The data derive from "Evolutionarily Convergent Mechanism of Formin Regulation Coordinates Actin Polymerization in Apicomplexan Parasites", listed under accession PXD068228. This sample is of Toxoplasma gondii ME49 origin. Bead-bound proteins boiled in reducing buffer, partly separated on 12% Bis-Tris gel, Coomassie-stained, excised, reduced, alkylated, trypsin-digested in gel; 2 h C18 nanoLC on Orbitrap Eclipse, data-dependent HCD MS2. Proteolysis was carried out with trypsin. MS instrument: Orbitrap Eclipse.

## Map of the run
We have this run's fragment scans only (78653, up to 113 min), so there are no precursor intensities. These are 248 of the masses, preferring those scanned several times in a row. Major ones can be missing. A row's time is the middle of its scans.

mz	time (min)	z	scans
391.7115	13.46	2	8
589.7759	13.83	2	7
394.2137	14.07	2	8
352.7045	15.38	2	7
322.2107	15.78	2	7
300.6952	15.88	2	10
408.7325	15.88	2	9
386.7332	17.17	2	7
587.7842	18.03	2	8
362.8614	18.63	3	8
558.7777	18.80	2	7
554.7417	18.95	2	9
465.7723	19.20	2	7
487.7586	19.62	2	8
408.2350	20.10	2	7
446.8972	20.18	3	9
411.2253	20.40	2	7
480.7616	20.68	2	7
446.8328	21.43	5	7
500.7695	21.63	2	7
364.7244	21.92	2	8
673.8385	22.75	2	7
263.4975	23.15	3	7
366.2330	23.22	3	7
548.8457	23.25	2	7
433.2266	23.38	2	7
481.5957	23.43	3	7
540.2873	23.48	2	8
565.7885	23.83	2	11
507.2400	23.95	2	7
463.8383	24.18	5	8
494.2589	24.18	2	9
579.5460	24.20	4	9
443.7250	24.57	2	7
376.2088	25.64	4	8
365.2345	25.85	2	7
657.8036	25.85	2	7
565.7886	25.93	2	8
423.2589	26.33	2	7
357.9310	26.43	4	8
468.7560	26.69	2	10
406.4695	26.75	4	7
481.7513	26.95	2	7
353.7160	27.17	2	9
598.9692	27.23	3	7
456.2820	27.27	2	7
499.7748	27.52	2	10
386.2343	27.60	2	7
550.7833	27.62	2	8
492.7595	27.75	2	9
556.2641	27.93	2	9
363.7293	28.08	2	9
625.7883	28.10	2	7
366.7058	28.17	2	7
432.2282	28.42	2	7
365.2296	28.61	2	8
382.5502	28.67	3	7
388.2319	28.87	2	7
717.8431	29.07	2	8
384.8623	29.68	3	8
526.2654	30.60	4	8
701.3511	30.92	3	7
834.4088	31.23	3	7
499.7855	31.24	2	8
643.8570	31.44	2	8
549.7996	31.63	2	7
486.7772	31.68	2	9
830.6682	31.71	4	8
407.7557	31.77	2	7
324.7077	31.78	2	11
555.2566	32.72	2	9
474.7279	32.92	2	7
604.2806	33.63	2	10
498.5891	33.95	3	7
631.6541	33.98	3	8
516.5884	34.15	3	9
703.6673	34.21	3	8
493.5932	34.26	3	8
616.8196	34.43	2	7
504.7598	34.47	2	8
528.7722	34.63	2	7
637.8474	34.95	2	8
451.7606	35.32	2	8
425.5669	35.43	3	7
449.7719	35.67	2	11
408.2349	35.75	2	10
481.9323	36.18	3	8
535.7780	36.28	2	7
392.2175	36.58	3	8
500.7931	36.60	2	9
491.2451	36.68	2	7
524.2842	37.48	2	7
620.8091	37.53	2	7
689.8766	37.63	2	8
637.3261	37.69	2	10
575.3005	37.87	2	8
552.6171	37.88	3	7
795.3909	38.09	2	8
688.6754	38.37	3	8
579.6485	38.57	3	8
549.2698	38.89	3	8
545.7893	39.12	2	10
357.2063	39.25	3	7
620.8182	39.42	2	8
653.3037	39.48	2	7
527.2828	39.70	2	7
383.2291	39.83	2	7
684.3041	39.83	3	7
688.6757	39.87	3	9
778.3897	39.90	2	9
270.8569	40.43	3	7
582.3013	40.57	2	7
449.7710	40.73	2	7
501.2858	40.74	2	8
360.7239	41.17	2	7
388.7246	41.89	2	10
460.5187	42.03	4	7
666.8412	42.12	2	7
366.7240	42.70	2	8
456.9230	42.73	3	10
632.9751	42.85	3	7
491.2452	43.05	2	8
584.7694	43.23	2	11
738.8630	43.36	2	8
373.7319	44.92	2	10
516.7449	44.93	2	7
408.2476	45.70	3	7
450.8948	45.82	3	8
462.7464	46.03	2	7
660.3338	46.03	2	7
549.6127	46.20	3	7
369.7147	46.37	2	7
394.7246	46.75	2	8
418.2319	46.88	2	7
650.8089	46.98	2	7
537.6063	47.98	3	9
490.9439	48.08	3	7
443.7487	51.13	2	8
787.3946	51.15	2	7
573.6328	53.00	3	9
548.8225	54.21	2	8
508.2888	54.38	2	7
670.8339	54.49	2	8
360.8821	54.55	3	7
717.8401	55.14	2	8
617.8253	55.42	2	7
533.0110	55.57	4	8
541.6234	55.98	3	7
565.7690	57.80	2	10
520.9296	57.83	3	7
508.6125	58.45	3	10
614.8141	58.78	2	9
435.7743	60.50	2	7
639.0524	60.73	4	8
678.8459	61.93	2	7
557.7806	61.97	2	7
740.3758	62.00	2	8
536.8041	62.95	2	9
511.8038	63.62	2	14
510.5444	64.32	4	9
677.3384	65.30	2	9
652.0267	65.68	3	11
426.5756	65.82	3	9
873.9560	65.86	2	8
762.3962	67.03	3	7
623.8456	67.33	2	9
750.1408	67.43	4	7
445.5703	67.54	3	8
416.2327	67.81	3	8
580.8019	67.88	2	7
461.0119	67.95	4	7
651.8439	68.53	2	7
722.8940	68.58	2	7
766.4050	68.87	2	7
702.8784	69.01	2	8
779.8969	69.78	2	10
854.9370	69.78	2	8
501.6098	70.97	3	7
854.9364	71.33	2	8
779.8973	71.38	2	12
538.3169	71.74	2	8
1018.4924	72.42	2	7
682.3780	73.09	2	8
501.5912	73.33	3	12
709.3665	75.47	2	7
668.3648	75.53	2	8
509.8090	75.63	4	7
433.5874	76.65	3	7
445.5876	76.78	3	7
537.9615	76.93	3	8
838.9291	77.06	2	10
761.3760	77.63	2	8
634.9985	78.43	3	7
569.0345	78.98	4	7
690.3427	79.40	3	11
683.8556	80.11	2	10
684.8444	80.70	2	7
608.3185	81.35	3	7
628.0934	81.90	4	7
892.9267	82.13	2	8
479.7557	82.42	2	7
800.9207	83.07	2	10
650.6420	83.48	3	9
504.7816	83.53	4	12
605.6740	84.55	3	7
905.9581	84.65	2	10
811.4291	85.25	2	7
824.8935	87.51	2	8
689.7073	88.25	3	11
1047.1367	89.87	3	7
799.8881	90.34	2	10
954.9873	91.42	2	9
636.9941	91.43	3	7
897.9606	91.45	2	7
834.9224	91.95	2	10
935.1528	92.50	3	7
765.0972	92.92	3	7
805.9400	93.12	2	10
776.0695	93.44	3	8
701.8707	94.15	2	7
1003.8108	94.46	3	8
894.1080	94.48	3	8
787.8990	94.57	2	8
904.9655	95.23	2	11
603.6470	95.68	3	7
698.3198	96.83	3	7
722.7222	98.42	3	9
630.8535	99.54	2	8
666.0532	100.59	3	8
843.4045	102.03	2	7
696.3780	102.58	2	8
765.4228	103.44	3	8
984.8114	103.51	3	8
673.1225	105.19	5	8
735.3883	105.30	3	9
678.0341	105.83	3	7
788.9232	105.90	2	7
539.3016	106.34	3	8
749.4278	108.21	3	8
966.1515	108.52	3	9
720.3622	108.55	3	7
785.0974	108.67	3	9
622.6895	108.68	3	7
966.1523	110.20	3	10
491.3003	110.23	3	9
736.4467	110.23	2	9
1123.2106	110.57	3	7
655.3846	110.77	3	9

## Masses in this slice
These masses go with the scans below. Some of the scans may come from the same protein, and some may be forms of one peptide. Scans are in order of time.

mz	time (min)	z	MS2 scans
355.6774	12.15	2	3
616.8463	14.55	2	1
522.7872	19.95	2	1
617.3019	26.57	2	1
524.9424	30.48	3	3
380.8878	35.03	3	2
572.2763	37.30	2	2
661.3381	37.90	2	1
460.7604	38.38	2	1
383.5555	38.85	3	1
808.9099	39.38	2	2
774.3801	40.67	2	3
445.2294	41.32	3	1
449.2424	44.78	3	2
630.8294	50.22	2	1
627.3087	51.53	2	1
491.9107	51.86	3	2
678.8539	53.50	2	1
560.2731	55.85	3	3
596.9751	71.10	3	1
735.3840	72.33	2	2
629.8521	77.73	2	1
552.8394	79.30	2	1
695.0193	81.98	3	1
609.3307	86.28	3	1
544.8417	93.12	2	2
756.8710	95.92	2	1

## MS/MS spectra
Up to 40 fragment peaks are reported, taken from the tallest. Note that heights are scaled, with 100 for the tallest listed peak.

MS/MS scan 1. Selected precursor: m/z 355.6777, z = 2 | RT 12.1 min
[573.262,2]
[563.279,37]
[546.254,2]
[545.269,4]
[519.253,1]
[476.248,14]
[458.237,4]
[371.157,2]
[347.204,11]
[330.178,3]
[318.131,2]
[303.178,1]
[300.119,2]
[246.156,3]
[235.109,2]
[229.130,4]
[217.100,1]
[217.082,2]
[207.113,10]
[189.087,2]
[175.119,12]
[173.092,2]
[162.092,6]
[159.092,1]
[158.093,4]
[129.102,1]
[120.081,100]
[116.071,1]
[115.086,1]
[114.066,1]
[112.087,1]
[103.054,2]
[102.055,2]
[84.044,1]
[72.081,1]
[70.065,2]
Assigned peaks: 476.25 is y5; 563.28 is y6 +S; 235.11 is b2 +FS; 129.10 is y1-H2O; 458.24 is y5-H2O; 545.27 is y6-H2O; 546.25 is y6-NH3; 217.10 is b2-H2O; 207.11 is a2; 120.08 is F immonium
Interpretation: FSGSNAK
Est. probability: 65%
Other possibilities: FGSSNAK (10%)

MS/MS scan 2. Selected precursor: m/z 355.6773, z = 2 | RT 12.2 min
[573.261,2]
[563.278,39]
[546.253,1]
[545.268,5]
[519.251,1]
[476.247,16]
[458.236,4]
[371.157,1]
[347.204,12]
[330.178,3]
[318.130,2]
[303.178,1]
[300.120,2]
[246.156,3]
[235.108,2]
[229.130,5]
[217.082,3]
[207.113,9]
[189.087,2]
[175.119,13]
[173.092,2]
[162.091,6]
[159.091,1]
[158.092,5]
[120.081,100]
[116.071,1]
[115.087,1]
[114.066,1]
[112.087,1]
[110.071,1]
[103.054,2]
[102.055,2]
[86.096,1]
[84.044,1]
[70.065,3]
Assigned peaks: 476.25 is y5; 563.28 is y6 +S; 235.11 is b2 +FS; 458.24 is y5-H2O; 545.27 is y6-H2O; 546.25 is y6-NH3; 207.11 is a2; 120.08 is F immonium
Interpretation: FSGSNAK
Est. probability: 25%
Other possibilities: TSSSTAR with an M+1 precursor (20%); FGSSNAK (10%)

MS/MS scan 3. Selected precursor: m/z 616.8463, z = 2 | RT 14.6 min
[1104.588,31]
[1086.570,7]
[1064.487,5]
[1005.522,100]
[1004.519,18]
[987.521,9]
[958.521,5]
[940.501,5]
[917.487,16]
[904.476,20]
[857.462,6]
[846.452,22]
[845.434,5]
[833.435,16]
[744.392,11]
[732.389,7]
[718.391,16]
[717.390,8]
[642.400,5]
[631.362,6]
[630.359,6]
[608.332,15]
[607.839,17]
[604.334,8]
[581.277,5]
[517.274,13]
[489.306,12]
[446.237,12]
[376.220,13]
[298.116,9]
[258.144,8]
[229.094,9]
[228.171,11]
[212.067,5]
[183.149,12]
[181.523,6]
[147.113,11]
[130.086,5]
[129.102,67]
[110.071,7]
Assigned peaks: 147.11 is y1 +K; 376.22 is y3 +TQ; 489.31 is y4 +L; 604.33 is y5 +D; 732.39 is y6 +Q; 833.44 is y7 +T; 904.48 is y8 +A; 1005.52 is y9 +T; 1104.59 is y10 +V; 228.17 is b2 +KV; 744.39 is b7; 857.46 is b8 +L; 958.52 is b9 +T; 1086.57 is b10 +Q; 129.10 is y1-H2O; 130.09 is y1-NH3; 258.14 is y2-NH3; 987.52 is y9-H2O; 940.50 is b9-H2O; 607.84 is precursor-H2O²⁺; 608.33 is precursor-NH3²⁺
Interpretation: KVTATQDLTQK
Est. probability: 99%
Other possibilities: none found

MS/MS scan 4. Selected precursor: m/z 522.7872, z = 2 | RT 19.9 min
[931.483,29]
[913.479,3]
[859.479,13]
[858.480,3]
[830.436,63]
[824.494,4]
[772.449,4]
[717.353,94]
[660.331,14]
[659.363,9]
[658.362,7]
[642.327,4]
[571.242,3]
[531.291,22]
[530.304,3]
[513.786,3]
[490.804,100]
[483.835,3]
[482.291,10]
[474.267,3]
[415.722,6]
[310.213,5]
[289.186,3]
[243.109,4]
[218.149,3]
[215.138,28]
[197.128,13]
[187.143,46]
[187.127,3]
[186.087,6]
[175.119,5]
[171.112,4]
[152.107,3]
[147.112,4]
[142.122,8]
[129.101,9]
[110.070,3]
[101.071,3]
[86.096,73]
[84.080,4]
Assigned peaks: 147.11 is y1 +K; 218.15 is y2 +A; 289.19 is y3 +A; 474.27 is y5 +GQ; 531.29 is y6 +G; 660.33 is y7 +E; 717.35 is y8 +G; 830.44 is y9 +I; 415.72 is y9²⁺; 931.48 is y10 +T; 215.14 is b2 +IT; 129.10 is y1-H2O; 642.33 is y7-H2O; 913.48 is y10-H2O; 197.13 is b2-H2O; 310.21 is b3-H2O; 187.14 is a2; 513.79 is precursor-H2O²⁺; 171.11 is int(IG); 186.09 is int(GQ); 243.11 is int(GGQ); 84.08 is K-NH3 immonium; 86.10 is L/I immonium; 101.07 is Q immonium
Interpretation: ITIGEGGQAAK
Est. probability: 99%
Other possibilities: none found

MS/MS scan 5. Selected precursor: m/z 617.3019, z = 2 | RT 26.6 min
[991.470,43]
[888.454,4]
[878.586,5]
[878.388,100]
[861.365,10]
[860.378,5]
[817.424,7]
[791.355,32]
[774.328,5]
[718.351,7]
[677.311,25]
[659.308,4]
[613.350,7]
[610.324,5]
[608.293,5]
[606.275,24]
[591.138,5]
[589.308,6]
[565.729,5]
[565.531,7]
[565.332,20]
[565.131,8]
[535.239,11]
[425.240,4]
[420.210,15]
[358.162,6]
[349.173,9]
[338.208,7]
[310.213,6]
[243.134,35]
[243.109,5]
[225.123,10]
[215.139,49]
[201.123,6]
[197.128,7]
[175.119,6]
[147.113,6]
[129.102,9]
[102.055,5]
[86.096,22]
Assigned peaks: 147.11 is y1 +K; 349.17 is y3 +SD; 420.21 is y4 +A; 535.24 is y5 +D; 606.28 is y6 +A; 677.31 is y7 +A; 791.36 is y8 +N; 878.39 is y9 +S; 991.47 is y10 +I; 243.13 is b2 +EL; 129.10 is y1-H2O; 659.31 is y7-H2O; 774.33 is y8-NH3; 860.38 is y9-H2O; 861.37 is y9-NH3; 225.12 is b2-H2O; 338.21 is b3-H2O; 425.24 is b4-H2O; 610.32 is b6-H2O; 102.06 is a1; 215.14 is a2; 608.29 is precursor-H2O²⁺; 201.12 is int(IS); 86.10 is L/I immonium
Interpretation: ELISNAADASDK
Est. probability: 99%
Other possibilities: none found

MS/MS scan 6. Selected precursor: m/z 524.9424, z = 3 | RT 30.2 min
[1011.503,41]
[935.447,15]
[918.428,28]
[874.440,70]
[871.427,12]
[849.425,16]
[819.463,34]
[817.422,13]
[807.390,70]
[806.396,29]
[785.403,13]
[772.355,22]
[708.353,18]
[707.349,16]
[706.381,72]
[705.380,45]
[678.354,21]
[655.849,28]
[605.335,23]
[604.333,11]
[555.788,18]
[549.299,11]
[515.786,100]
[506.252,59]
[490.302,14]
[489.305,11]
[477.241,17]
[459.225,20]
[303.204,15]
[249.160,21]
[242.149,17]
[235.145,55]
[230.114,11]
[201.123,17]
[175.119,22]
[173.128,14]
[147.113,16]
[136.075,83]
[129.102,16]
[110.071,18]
Assigned peaks: 175.12 is y1 +R; 817.42 is y7; 874.44 is y8 +G; 1011.50 is y9 +H; 506.25 is y9²⁺; 555.79 is y10²⁺ +V; 655.85 is y12²⁺ +TV; 705.38 is y13²⁺ +V; 235.15 is a2; 110.07 is H immonium; 136.08 is Y immonium
Interpretation: YVTVVHGGLNQTER
Est. probability: 99%
Other possibilities: none found

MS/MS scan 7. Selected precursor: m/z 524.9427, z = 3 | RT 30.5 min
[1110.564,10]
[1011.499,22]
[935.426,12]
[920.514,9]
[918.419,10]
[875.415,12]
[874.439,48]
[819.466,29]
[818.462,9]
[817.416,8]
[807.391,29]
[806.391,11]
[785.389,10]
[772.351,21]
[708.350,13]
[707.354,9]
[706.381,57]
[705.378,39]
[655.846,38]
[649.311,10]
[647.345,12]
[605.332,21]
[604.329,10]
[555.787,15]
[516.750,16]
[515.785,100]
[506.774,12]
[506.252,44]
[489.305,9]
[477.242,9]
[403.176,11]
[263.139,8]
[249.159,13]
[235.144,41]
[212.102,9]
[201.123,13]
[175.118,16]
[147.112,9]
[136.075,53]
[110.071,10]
The same precursor as scan 6 and at about the same time. The peaks in common include scan 6's y1, y7, y8, y9, y9²⁺, y10²⁺, y12²⁺ and y13²⁺.
Assigned peaks: 175.12 is y1 +R; 817.42 is y7; 874.44 is y8 +G; 1011.50 is y9 +H; 506.25 is y9²⁺; 1110.56 is y10 +V; 555.79 is y10²⁺; 655.85 is y12²⁺ +TV; 705.38 is y13²⁺ +V; 263.14 is b2 +YV; 235.14 is a2; 201.12 is int(VT); 110.07 is H immonium; 136.08 is Y immonium
Interpretation: YVTVVHGGLNQTER
Est. probability: 99%
Other possibilities: none found

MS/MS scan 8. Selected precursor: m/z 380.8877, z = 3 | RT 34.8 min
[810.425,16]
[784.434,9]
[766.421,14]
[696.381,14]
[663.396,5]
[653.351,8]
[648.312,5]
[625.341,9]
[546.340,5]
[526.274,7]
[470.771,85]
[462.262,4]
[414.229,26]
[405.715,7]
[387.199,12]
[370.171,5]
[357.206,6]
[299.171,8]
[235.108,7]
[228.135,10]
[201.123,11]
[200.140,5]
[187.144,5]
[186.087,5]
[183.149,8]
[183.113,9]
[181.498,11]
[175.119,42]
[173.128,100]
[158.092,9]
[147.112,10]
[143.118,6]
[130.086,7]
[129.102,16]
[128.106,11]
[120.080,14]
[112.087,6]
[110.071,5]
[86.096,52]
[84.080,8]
Assigned peaks: 175.12 is y1 +R; 387.20 is y3 +PD; 357.21 is y6²⁺ +AVR; 414.23 is y7²⁺ +N; 470.77 is y8²⁺ +L; 201.12 is b2 +SI; 158.09 is y1-NH3; 370.17 is y3-NH3; 526.27 is y4-NH3; 625.34 is y5-NH3; 696.38 is y6-NH3; 810.43 is y7-NH3; 405.72 is y7-NH3²⁺; 462.26 is y8-NH3²⁺; 183.11 is b2-H2O; 173.13 is a2; 186.09 is int(NA); 200.14 is int(LN-CO); 228.14 is int(LN); 299.17 is int(LNA); 86.10 is L/I immonium; 112.09 is R-NH3 immonium
Interpretation: SILNAVRPDR
Est. probability: 99%
Other possibilities: none found

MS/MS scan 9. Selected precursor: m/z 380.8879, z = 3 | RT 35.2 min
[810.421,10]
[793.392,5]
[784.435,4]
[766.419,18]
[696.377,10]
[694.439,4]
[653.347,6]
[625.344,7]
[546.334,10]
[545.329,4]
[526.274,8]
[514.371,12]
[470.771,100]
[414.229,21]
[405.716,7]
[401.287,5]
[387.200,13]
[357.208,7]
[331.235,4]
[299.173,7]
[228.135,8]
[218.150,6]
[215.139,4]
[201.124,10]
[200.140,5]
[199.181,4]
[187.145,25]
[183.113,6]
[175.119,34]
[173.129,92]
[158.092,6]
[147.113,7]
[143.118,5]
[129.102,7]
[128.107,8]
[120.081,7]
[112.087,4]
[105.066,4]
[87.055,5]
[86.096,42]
Same precursor as scan 8 and at about the same time. Shared peaks include that scan's b2, y1, y3, y6²⁺, y7²⁺ and y8²⁺.
Assigned peaks: 175.12 is y1 +R; 387.20 is y3 +PD; 357.21 is y6²⁺ +AVR; 414.23 is y7²⁺ +N; 470.77 is y8²⁺ +L; 201.12 is b2 +SI; 158.09 is y1-NH3; 526.27 is y4-NH3; 625.34 is y5-NH3; 696.38 is y6-NH3; 810.42 is y7-NH3; 405.72 is y7-NH3²⁺; 183.11 is b2-H2O; 173.13 is a2; 200.14 is int(LN-CO); 228.14 is int(LN); 299.17 is int(LNA); 86.10 is L/I immonium; 87.06 is N immonium; 112.09 is R-NH3 immonium
Interpretation: SILNAVRPDR
Est. probability: 99%
Other possibilities: none found

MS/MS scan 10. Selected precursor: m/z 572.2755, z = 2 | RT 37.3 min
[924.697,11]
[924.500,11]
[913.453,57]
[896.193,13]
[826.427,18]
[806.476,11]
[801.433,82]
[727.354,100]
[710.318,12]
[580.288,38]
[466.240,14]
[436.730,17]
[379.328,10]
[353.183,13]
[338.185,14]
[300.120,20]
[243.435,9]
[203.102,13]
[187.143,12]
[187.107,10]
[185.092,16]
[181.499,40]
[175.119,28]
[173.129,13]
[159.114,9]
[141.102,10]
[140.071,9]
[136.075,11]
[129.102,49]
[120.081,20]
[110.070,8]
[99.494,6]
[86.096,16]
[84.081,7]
Assigned peaks: 175.12 is y1 +R; 338.19 is y2 +Y; 466.24 is y3 +Q; 580.29 is y4 +N; 727.35 is y5 +F; 826.43 is y6 +V; 913.45 is y7 +S; 710.32 is y5-NH3; 300.12 is b3-H2O; 203.10 is a2; 159.11 is int(SV-CO); 187.11 is int(SV); 120.08 is F immonium; 136.08 is Y immonium
Interpretation: ETSVFNQYR
Est. probability: 99%
Other possibilities: none found

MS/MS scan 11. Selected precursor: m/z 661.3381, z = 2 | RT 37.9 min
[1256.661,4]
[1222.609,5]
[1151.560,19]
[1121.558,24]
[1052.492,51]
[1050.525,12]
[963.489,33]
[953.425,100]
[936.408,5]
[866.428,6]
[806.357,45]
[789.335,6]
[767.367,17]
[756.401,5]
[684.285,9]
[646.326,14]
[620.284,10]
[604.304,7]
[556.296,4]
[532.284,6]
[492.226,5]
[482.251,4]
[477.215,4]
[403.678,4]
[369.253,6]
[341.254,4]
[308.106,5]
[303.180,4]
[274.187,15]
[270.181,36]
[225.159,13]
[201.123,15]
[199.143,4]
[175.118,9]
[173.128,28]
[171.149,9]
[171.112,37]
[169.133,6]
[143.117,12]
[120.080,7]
Assigned peaks: 175.12 is y1 +R; 303.18 is y2 +Q; 532.28 is y4 +TQ; 646.33 is y5 +N; 806.36 is y6 +C[+57.0215]; 403.68 is y6²⁺; 953.43 is y7 +F; 477.22 is y7²⁺; 1052.49 is y8 +V; 1151.56 is y9 +V; 1222.61 is y10 +A; 171.11 is b2 +VA; 270.18 is b3 +V; 369.25 is b4 +V; 789.34 is y6-NH3; 143.12 is a2; 341.25 is a4; 171.15 is int(VV-CO); 199.14 is int(VV); 308.11 is int(FC[+57.0215]); 120.08 is F immonium
Interpretation: VAVVFC[+57.0215]NTQQR
Est. probability: 99%
Other possibilities: none found
Likely interfering peptide: TVASPVYTGGDVR (2+), giving 201.12 is b2; 274.19 is y2; 604.30 is y6; 767.37 is y7; 963.49 is y9; 1050.53 is y10; 1121.56 is y11

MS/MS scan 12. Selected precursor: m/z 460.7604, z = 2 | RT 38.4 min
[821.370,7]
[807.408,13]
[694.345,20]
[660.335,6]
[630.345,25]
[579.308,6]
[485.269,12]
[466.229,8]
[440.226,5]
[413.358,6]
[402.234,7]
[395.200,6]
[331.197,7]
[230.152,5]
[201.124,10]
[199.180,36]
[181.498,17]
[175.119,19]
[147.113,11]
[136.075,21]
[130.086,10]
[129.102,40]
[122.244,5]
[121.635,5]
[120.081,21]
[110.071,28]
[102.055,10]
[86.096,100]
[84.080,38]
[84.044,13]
Assigned peaks: 147.11 is y1 +K; 395.20 is y3 +TM[+15.9949]; 466.23 is y4 +A; 579.31 is y5 +L; 694.35 is y6 +D; 129.10 is y1-H2O; 130.09 is y1-NH3; 230.15 is y2-CH4SO; 331.20 is y3-CH4SO; 402.23 is y4-CH4SO; 630.35 is y6-CH4SO; 199.18 is a2; 84.08 is K-NH3 immonium; 86.10 is L/I immonium
Interpretation: LIDLATM[+15.9949]K
Est. probability: 99%
Other possibilities: none found

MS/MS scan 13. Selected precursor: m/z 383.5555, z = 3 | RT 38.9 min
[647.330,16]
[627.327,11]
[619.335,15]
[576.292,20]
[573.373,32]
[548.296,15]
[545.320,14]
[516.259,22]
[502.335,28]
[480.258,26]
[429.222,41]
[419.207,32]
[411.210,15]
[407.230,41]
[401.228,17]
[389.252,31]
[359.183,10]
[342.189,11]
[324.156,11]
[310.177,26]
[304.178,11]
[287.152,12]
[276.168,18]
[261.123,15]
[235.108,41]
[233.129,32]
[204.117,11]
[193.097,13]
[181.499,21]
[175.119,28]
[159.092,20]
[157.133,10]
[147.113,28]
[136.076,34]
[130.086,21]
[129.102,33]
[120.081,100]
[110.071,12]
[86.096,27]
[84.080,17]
Assigned peaks: 175.12 is y1 +R; 276.17 is y2 +T; 389.25 is y3 +L; 502.34 is y4 +L; 573.37 is y5 +A; 342.19 is b3 +RGQ; 429.22 is b4 +S; 576.29 is b5 +F; 647.33 is b6 +A; 411.21 is b4-H2O; 401.23 is a4; 548.30 is a5; 619.34 is a6; 86.10 is L/I immonium; 120.08 is F immonium
Interpretation: RGQSFALLTR
Est. probability: 99%
Other possibilities: none found

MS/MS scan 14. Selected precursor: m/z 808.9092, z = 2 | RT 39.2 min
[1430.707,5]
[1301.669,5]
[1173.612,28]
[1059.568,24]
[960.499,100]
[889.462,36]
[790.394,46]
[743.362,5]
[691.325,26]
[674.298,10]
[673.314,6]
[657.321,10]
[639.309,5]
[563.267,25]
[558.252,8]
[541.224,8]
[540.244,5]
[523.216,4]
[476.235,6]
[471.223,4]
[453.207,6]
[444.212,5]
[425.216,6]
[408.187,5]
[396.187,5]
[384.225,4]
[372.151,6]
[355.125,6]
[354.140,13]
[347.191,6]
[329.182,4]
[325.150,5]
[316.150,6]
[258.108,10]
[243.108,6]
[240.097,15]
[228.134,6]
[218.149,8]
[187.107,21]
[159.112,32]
Assigned peaks: 218.15 is y2 +AK; 347.19 is y3 +E; 476.24 is y4 +E; 563.27 is y5 +S; 691.33 is y6 +Q; 790.39 is y7 +V; 889.46 is y8 +V; 960.50 is y9 +A; 1059.57 is y10 +V; 1173.61 is y11 +N; 1301.67 is y12 +Q; 1430.71 is y13 +E; 187.11 is b2 +SV; 316.15 is b3 +E; 444.21 is b4 +Q; 558.25 is b5 +N; 657.32 is b6 +V; 329.18 is y3-H2O; 673.31 is y6-H2O; 674.30 is y6-NH3; 540.24 is b5-H2O; 541.22 is b5-NH3; 639.31 is b6-H2O; 159.11 is a2; 228.13 is int(VQ); 240.10 is int(EQ-H2O); 243.11 is int(QN); 258.11 is int(EQ); 354.14 is int(EQN-H2O); 372.15 is int(EQN); 384.23 is int(NVAV); 471.22 is int(VEQN)
Interpretation: SVEQNVAVVQSEEAK
Est. probability: 99%
Other possibilities: none found

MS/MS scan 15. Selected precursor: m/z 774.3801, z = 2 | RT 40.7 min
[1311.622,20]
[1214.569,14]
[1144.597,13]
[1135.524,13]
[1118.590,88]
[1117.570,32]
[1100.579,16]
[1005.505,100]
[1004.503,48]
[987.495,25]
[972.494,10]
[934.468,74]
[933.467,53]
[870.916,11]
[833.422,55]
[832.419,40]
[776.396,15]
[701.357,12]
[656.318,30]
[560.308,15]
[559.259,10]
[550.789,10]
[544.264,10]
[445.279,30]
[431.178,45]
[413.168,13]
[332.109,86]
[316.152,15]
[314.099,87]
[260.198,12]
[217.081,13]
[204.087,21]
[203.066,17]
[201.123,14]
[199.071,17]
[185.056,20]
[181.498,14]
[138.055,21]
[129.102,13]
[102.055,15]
Assigned peaks: 260.20 is y2 +LK; 445.28 is y4 +GQ; 560.31 is y5 +D; 832.42 is y8 +GSQ; 933.47 is y9 +T; 1004.50 is y10 +A; 203.07 is b2 +DS; 332.11 is b3 +E; 431.18 is b4 +V; 544.26 is b5 +L; 129.10 is y1-H2O; 550.79 is y11-NH3²⁺; 185.06 is b2-H2O; 314.10 is b3-H2O; 413.17 is b4-H2O; 199.07 is int(SE-H2O); 217.08 is int(SE); 316.15 is int(SEV); 102.06 is E immonium
Interpretation: DSEVLATGSQDGQLK
Est. probability: 99%
Other possibilities: none found

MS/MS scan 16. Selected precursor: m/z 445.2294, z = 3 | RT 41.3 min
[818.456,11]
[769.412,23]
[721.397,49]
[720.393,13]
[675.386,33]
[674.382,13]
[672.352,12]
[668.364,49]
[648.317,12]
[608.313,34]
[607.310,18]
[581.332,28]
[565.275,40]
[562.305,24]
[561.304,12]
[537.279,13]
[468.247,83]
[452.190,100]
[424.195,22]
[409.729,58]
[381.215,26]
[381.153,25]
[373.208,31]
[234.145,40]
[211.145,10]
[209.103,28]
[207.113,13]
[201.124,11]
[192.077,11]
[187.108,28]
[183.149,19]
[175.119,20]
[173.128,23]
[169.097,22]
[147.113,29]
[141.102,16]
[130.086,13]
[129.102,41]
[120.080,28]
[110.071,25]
Assigned peaks: 147.11 is y1 +K; 234.15 is y2 +S; 381.22 is y3 +F; 468.25 is y4 +S; 581.33 is y5 +I; 668.36 is y6 +S; 769.41 is y7 +T; 209.10 is b2 +AH; 381.15 is b4 +DG; 452.19 is b5 +A; 565.28 is b6 +I; 129.10 is y1-H2O; 130.09 is y1-NH3; 648.32 is b7-H2O; 424.20 is a5; 537.28 is a6; 173.13 is int(SI-CO); 201.12 is int(SI); 373.21 is int(AITS); 110.07 is H immonium; 120.08 is F immonium
Interpretation: AHDGAITSISFSK
Est. probability: 99%
Other possibilities: none found

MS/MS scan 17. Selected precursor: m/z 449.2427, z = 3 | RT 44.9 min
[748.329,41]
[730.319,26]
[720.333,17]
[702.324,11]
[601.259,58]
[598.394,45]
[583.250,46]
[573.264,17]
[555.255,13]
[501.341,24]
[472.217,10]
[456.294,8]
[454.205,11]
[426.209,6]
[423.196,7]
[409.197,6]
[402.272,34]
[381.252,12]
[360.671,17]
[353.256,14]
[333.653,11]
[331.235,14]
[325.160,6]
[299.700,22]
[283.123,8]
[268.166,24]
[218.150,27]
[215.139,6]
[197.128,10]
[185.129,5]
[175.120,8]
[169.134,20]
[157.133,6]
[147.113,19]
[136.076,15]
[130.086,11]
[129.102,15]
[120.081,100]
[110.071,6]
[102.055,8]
Assigned peaks: 147.11 is y1 +K; 218.15 is y2 +A; 331.24 is y3 +I; 402.27 is y4 +A; 501.34 is y5 +V; 598.39 is y6 +P; 299.70 is y6²⁺; 472.22 is b4; 601.26 is b5 +E; 748.33 is b6 +F; 423.20 is b7²⁺ +P; 129.10 is y1-H2O; 130.09 is y1-NH3; 325.16 is b3-H2O; 454.21 is b4-H2O; 583.25 is b5-H2O; 730.32 is b6-H2O; 102.06 is a1; 573.26 is a5; 720.33 is a6; 157.13 is int(AI-CO); 169.13 is int(PV-CO); 185.13 is int(AI); 197.13 is int(PV); 268.17 is int(PVA); 381.25 is int(PVAI); 120.08 is F immonium
Interpretation: EGREEFPVAIAK
Est. probability: 99%
Other possibilities: none found

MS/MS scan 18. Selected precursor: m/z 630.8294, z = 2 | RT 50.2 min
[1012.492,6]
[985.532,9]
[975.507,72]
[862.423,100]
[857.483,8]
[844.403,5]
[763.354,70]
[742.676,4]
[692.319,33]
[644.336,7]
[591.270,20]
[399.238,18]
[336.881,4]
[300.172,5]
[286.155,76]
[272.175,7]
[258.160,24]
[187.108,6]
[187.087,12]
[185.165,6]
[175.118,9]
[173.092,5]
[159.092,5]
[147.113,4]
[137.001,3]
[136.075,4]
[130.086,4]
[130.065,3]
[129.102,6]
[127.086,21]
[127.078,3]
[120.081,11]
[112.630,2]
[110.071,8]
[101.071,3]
Assigned peaks: 175.12 is y1 +R; 591.27 is y5; 692.32 is y6 +T; 763.35 is y7 +A; 862.42 is y8 +V; 975.51 is y9 +I; 286.16 is b2 +VW; 399.24 is b3 +I; 844.40 is y8-H2O; 258.16 is a2; 173.09 is int(AT); 272.18 is int(WI-CO); 300.17 is int(WI); 101.07 is Q immonium; 159.09 is W immonium
Interpretation: VWIVATGQC[+57.0215]AR
Est. probability: 99%
Other possibilities: none found

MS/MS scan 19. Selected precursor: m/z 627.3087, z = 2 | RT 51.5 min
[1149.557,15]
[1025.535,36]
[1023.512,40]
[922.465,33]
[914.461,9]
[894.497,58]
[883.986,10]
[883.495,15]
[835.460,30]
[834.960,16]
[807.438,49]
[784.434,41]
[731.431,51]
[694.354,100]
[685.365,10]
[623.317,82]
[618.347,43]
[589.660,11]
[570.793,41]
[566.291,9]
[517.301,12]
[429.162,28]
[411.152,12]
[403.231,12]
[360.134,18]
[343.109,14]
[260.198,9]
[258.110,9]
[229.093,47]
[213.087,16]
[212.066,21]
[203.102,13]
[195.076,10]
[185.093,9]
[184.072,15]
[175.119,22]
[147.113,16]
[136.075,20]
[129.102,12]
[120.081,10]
Assigned peaks: 175.12 is y1 +R; 403.23 is y3 +VE; 566.29 is y4 +Y; 623.32 is y5 +G; 694.35 is y6 +A; 807.44 is y7 +L; 922.47 is y8 +D; 1023.51 is y9 +T; 213.09 is b2-H2O; 429.16 is b4-H2O; 203.10 is a2; 136.08 is Y immonium
Interpretation: ETTDLAGYVER
Est. probability: 90%
Other possibilities: none found

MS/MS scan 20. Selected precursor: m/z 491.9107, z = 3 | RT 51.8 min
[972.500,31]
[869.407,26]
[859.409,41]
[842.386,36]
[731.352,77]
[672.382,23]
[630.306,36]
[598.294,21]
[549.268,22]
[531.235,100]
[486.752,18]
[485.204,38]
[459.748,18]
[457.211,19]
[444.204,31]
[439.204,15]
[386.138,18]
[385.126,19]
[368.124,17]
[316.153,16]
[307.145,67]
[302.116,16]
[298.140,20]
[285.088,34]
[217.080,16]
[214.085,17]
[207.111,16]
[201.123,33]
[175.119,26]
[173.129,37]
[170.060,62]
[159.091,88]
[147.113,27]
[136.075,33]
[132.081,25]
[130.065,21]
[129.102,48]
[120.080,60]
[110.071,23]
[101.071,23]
Assigned peaks: 147.11 is y1 +K; 307.15 is y2 +C[+57.0215]; 444.20 is y3 +H; 531.24 is y4 +S; 630.31 is y5 +V; 731.35 is y6 +T; 859.41 is y7 +Q; 972.50 is y8 +L; 486.75 is y8²⁺; 302.12 is b2 +WD; 129.10 is y1-H2O; 842.39 is y7-NH3; 173.13 is int(TV-CO); 201.12 is int(TV); 298.14 is int(DTV-H2O); 316.15 is int(DTV); 101.07 is Q immonium; 110.07 is H immonium; 159.09 is W immonium
Interpretation: WDTVLQTVSHC[+57.0215]K
Est. probability: 99%
Other possibilities: none found

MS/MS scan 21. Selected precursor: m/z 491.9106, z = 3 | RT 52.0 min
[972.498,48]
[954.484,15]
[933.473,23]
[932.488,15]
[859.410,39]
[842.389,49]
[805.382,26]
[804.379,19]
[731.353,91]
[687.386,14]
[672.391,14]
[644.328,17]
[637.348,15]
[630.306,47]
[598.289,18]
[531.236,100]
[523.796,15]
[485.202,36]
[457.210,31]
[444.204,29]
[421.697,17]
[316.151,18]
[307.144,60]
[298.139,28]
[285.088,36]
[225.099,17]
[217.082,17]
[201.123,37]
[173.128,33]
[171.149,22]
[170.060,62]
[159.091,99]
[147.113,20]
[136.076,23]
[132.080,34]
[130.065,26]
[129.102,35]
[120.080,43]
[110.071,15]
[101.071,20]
Same precursor as scan 20 and at about the same time. Shared peaks include that scan's y1, y2, y3, y4, y5, y6, y7 and y8.
Assigned peaks: 147.11 is y1 +K; 307.14 is y2 +C[+57.0215]; 444.20 is y3 +H; 531.24 is y4 +S; 630.31 is y5 +V; 731.35 is y6 +T; 859.41 is y7 +Q; 972.50 is y8 +L; 644.33 is y11²⁺ +DTV; 129.10 is y1-H2O; 842.39 is y7-NH3; 421.70 is y7-NH3²⁺; 954.48 is y8-H2O; 173.13 is int(TV-CO); 201.12 is int(TV); 217.08 is int(DT); 225.10 is int(SH); 298.14 is int(DTV-H2O); 316.15 is int(DTV); 101.07 is Q immonium; 110.07 is H immonium; 159.09 is W immonium
Interpretation: WDTVLQTVSHC[+57.0215]K
Est. probability: 99%
Other possibilities: none found

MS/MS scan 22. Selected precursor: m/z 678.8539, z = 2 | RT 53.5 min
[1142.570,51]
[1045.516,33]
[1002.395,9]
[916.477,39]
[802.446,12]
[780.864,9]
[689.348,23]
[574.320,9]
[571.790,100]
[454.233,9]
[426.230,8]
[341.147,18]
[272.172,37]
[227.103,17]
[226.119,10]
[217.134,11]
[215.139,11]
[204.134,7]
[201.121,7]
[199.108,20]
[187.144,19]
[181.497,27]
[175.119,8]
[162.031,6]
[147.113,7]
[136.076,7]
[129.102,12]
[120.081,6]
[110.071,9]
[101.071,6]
Assigned peaks: 147.11 is y1 +K; 204.13 is y2 +G; 574.32 is y5 +EQL; 689.35 is y6 +D; 916.48 is y8 +NI; 1045.52 is y9 +E; 1142.57 is y10 +P; 571.79 is y10²⁺; 215.14 is b2 +LT; 129.10 is y1-H2O; 187.14 is a2; 199.11 is int(TP); 227.10 is int(PE); 341.15 is int(PEN); 454.23 is int(PENI); 101.07 is Q immonium
Interpretation: LTPENIDEQLGK
Est. probability: 99%
Other possibilities: none found

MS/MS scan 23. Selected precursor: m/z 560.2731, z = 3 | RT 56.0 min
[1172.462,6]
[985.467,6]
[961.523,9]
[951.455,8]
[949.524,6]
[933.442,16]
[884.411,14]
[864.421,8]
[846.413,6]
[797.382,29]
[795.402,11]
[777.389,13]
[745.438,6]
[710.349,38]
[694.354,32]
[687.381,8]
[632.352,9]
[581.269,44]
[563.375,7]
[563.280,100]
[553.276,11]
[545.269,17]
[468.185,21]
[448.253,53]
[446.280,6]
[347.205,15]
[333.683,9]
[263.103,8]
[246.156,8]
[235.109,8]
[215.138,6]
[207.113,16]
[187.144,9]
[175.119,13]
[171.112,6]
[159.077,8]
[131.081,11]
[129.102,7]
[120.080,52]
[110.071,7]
Assigned peaks: 175.12 is y1 +R; 246.16 is y2 +A; 347.21 is y3 +T; 448.25 is y4 +T; 563.28 is y5 +D; 710.35 is y6 +F; 797.38 is y7 +S; 884.41 is y8 +S; 985.47 is y9 +T; 468.19 is b4; 581.27 is b5 +L; 694.35 is b6 +L; 795.40 is b7 +T; 545.27 is y5-H2O; 777.39 is b7-H2O; 864.42 is b8-H2O; 951.46 is b9-H2O; 553.28 is a5; 187.14 is int(LT-CO); 207.11 is int(SF-CO); 215.14 is int(LT); 235.11 is int(SF); 263.10 is int(FD); 110.07 is H immonium; 120.08 is F immonium
Interpretation: DNTHLLTSSFDTTAR
Est. probability: 99%
Other possibilities: none found

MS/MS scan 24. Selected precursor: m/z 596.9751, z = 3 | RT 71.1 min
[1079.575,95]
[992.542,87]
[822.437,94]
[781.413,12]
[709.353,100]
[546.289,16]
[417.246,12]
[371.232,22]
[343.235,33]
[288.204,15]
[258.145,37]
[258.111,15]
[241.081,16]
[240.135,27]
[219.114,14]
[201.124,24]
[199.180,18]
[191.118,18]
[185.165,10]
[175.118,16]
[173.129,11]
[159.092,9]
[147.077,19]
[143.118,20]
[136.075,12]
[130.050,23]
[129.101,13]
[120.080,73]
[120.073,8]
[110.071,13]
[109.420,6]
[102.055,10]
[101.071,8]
Assigned peaks: 175.12 is y1 +R; 288.20 is y2 +I; 417.25 is y3 +E; 546.29 is y4 +E; 129.10 is b2²⁺ +KK; 102.06 is E immonium; 110.07 is H immonium
Interpretation: KKNASHMSM[+15.9949]LVEEIR
Est. probability: 55%
Other possibilities: KKNASHM[+15.9949]SMLVEEIR (25%)

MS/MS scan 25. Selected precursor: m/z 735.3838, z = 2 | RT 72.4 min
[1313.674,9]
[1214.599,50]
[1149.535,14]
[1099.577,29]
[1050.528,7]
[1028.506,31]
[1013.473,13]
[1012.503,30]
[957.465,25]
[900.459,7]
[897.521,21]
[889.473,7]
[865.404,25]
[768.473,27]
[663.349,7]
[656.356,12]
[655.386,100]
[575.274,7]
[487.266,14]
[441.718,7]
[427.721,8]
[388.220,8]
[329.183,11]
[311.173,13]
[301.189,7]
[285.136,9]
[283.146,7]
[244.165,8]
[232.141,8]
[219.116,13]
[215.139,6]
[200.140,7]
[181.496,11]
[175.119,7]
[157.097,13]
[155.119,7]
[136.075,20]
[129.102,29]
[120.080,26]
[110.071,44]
Assigned peaks: 175.12 is y1 +R; 232.14 is y2 +G; 655.39 is y6; 768.47 is y7 +L; 897.52 is y8 +E; 1099.58 is y10 +SD; 1214.60 is y11 +D; 1313.67 is y12 +V; 157.10 is b2 +GV; 129.10 is a2
Interpretation: GVVDSDELPLNVGR
Est. probability: 99%
Other possibilities: none found

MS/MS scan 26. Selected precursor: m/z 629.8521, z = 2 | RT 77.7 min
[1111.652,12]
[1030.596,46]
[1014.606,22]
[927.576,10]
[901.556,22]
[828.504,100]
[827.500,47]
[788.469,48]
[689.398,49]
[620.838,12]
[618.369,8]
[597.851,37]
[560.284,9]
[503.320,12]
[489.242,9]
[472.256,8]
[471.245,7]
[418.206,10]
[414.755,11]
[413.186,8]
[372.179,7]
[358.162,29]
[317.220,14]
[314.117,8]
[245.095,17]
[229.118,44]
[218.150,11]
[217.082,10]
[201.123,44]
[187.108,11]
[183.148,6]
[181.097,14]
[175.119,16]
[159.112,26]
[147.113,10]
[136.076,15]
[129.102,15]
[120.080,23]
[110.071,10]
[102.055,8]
Assigned peaks: 175.12 is y1 +R; 788.47 is y6; 901.56 is y7 +L; 1030.60 is y8 +E; 229.12 is b2 +EV; 358.16 is b3 +E; 471.25 is b4 +L; 1111.65 is y9-H2O; 102.06 is a1; 201.12 is a2; 620.84 is precursor-H2O²⁺
Interpretation: EVELARC[+57.0215]LLR
Est. probability: 90%
Other possibilities: none found

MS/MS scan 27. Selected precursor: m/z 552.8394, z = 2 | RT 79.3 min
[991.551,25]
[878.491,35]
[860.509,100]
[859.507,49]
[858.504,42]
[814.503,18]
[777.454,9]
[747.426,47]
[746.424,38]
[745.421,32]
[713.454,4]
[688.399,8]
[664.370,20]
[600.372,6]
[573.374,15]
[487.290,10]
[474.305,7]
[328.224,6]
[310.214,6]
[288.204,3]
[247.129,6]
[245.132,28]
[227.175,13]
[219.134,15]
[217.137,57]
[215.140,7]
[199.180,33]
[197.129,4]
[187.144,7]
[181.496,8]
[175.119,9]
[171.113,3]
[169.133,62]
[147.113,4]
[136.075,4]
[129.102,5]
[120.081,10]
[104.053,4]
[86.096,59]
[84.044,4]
Assigned peaks: 147.11 is y1 +K; 664.37 is y6; 777.45 is y7 +L; 227.18 is b2 +LL; 328.22 is b3 +T; 129.10 is y1-H2O; 600.37 is y6-CH4SO; 713.45 is y7-CH4SO; 814.50 is y8-CH4SO; 487.29 is y9-H2O²⁺; 310.21 is b3-H2O; 199.18 is a2; 86.10 is L/I immonium; 104.05 is M immonium
Interpretation: LLTLLGM[+15.9949]SLK
Est. probability: 90%
Other possibilities: none found

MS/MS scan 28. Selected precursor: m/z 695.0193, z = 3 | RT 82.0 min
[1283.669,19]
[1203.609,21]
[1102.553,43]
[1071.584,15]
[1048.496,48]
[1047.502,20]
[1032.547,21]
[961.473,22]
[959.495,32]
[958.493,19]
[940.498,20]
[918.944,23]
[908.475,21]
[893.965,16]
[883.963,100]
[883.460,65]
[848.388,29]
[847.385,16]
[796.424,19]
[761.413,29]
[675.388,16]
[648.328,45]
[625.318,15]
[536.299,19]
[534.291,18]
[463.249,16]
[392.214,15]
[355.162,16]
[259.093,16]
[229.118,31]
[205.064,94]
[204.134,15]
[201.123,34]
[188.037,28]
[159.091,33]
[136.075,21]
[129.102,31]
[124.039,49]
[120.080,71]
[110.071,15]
Assigned peaks: 204.13 is y2 +GK; 392.21 is y4 +ST; 463.25 is y5 +A; 534.29 is y6 +A; 648.33 is y7 +N; 761.41 is y8 +L; 908.48 is y9 +F; 1283.67 is y12 +FDL; 883.46 is y17²⁺; 205.06 is b2 +GM[+15.9949]; 129.10 is y1-H2O; 355.16 is int(PAGE); 120.08 is F immonium; 883.96 is y17²⁺ isotope
Interpretation: GM[+15.9949]LPAGEKFDLFLNAASTGK
Est. probability: 90%
Other possibilities: none found

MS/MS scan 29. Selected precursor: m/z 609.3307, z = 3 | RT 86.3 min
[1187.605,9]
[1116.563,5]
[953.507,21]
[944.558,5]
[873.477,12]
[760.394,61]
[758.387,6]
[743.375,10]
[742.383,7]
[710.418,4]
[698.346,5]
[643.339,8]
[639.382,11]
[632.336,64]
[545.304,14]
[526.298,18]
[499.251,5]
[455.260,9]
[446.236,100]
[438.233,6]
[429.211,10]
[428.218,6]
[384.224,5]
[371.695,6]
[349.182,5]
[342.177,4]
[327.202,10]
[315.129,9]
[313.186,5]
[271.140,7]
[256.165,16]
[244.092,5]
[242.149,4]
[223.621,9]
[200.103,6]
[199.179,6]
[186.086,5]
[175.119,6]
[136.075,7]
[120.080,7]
Assigned peaks: 175.12 is y1 +R; 349.18 is y3 +SS; 446.24 is y4 +P; 223.62 is y4²⁺; 545.30 is y5 +V; 632.34 is y6 +S; 760.39 is y7 +Q; 873.48 is y8 +L; 1116.56 is y10 +NE; 1187.61 is y11 +A; 256.17 is b3 +AAI; 327.20 is b4 +A; 455.26 is b5 +Q; 526.30 is b6 +A; 639.38 is b7 +I; 710.42 is b8 +A; 953.51 is b10 +NE; 429.21 is y4-NH3; 742.38 is y7-H2O; 743.38 is y7-NH3; 371.70 is y7-H2O²⁺; 438.23 is b5-NH3; 186.09 is int(AN); 200.10 is int(AQ); 242.15 is int(LQ); 244.09 is int(NE); 271.14 is int(AQA); 313.19 is int(IAQ); 315.13 is int(ANE); 384.22 is int(AIAQ)
Interpretation: AAIAQAIANELQSVPSSR
Est. probability: 99%
Other possibilities: none found

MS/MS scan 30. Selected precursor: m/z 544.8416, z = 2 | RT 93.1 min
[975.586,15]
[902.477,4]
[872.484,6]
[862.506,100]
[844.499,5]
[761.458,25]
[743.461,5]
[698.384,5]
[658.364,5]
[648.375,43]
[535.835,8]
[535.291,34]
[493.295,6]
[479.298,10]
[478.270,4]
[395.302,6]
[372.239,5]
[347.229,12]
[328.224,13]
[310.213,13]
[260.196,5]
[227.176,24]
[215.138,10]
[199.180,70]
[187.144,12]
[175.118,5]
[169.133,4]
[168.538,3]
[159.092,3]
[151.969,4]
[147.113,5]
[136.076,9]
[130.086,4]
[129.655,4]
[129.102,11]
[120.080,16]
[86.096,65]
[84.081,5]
Against scan 27, this peptide measures about 16.00 Da lighter. Shared peaks include scan 27's b2, b3 and y1. Shifted by that mass: that scan's y6 to 648.38, y7 to 761.46.
Assigned peaks: 147.11 is y1 +K; 260.20 is y2 +L; 347.23 is y3 +S; 478.27 is y4 +M; 535.29 is y5 +G; 648.38 is y6 +L; 761.46 is y7 +L; 862.51 is y8 +T; 975.59 is y9 +L; 227.18 is b2 +LL; 328.22 is b3 +T; 129.10 is y1-H2O; 130.09 is y1-NH3; 844.50 is y8-H2O; 479.30 is y9-H2O²⁺; 310.21 is b3-H2O; 199.18 is a2; 535.84 is precursor-H2O²⁺; 187.14 is int(LT-CO); 215.14 is int(LT); 84.08 is K-NH3 immonium; 86.10 is L/I immonium
Interpretation: LLTLLGMSLK
Est. probability: 99%
Other possibilities: none found

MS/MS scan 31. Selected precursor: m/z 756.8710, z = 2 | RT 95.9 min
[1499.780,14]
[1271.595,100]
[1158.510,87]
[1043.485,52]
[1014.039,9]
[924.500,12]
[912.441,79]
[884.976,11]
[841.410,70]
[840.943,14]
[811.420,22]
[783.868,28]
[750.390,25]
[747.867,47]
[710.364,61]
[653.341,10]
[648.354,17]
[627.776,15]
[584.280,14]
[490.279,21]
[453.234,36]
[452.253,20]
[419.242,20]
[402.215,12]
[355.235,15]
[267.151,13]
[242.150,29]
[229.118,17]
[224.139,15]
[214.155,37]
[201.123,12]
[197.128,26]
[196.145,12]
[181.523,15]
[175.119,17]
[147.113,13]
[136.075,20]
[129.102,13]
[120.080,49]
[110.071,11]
Assigned peaks: 175.12 is y1 +R; 419.24 is y3 +PF; 490.28 is y4 +A; 653.34 is y5 +Y; 710.36 is y6 +G; 841.41 is y7 +M; 912.44 is y8 +A; 1043.49 is y9 +M; 1158.51 is y10 +D; 1271.60 is y11 +L; 242.15 is b2 +QL; 355.24 is b3 +L; 402.22 is y3-NH3; 224.14 is b2-H2O; 452.25 is b4-H2O; 453.23 is b4-NH3; 584.28 is b5-NH3; 214.16 is a2; 747.87 is precursor-H2O²⁺; 201.12 is int(LD-CO); 229.12 is int(LD); 120.08 is F immonium; 136.08 is Y immonium
Interpretation: QLLDMAMGYAPFR
Est. probability: 99%
Other possibilities: none found

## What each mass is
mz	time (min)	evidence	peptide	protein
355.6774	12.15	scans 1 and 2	FSGSNAK (uncertain)	-
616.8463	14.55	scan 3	KVTATQDLTQK	DEAD/DEAH box helicase domain-containing protein (S8F605)
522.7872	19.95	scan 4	ITIGEGGQAAK	DEAD/DEAH box helicase domain-containing protein (S8F605)
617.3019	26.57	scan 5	ELISNAADASDK	Hsp90 domain-containing protein (S8EUY3)
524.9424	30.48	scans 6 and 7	YVTVVHGGLNQTER	DEAD/DEAH box helicase domain-containing protein (S8F605)
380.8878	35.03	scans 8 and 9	SILNAVRPDR	DEAD/DEAH box helicase domain-containing protein (S8F605)
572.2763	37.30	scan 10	ETSVFNQYR	WD40 repeat-containing protein SMU1 (A0A125YRT3)
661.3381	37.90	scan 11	VAVVFC[+57.0215]NTQQR	DEAD/DEAH box helicase domain-containing protein (S8F605)
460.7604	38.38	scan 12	LIDLATM[+15.9949]K	DEAD/DEAH box helicase domain-containing protein (S8F605)
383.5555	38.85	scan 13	RGQSFALLTR	DEAD/DEAH box helicase domain-containing protein (S8F605)
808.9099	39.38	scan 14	SVEQNVAVVQSEEAK	DEAD/DEAH box helicase domain-containing protein (S8F605)
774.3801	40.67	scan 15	DSEVLATGSQDGQLK	WD40 repeat-containing protein SMU1 (A0A125YRT3)
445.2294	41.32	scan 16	AHDGAITSISFSK	WD40 repeat-containing protein SMU1 (A0A125YRT3)
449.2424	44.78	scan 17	EGREEFPVAIAK	WD40 repeat-containing protein SMU1 (A0A125YRT3)
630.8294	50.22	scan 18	VWIVATGQC[+57.0215]AR	WD40 repeat-containing protein SMU1 (A0A125YRT3)
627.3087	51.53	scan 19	ETTDLAGYVER	Hsp90 domain-containing protein (S8EUY3)
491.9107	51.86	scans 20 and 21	WDTVLQTVSHC[+57.0215]K	WD40 repeat-containing protein SMU1 (A0A125YRT3)
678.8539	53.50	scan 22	LTPENIDEQLGK	Hsp90 domain-containing protein (S8EUY3)
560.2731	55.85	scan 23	DNTHLLTSSFDTTAR	WD40 repeat-containing protein SMU1 (A0A125YRT3)
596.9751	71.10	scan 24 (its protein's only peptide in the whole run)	KKNASHMSM[+15.9949]LVEEIR (uncertain)	Peptidase family c50 protein (S8F7Z9), if the peptide is right (rests on one peptide)
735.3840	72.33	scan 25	GVVDSDELPLNVGR	Hsp90 domain-containing protein (S8EUY3)
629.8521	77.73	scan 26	EVELARC[+57.0215]LLR	WD40 repeat-containing protein SMU1 (A0A125YRT3)
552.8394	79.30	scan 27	LLTLLGM[+15.9949]SLK	WD40 repeat-containing protein SMU1 (A0A125YRT3)
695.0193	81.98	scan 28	GM[+15.9949]LPAGEKFDLFLNAASTGK	WD40 repeat-containing protein SMU1 (A0A125YRT3)
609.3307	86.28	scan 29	AAIAQAIANELQSVPSSR	WD40 repeat-containing protein SMU1 (A0A125YRT3)
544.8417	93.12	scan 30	LLTLLGMSLK	WD40 repeat-containing protein SMU1 (A0A125YRT3)
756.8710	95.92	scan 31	QLLDMAMGYAPFR	DEAD/DEAH box helicase domain-containing protein (S8F605)

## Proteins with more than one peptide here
- Scans 3, 4, 6, 7, 8, 9, 11, 12, 13, 14 and 31: 9 peptides of DEAD/DEAH box helicase domain-containing protein (TGME49_203220, S8F605). These scans cover residues 365-372, 403-412, 439-464, 498-508, 556-566, 604-617, 697-706 and 729-741 of its 1144 residues.
- Scans 5, 19, 22 and 25: 4 peptides of Hsp90 domain-containing protein (TGME49_310430, S8EUY3). These scans cover residues 275-286, 558-569, 707-720 and 794-804 of its 1100 residues.
- Scans 10, 15, 16, 17, 18, 20, 21, 23, 26, 27, 28, 29 and 30: 11 peptides of WD40 repeat-containing protein SMU1 (TGME49_290850, A0A125YRT3). These scans cover residues 58-69, 91-109, 144-171, 177-208, 276-301 and 306-333 of its 521 residues.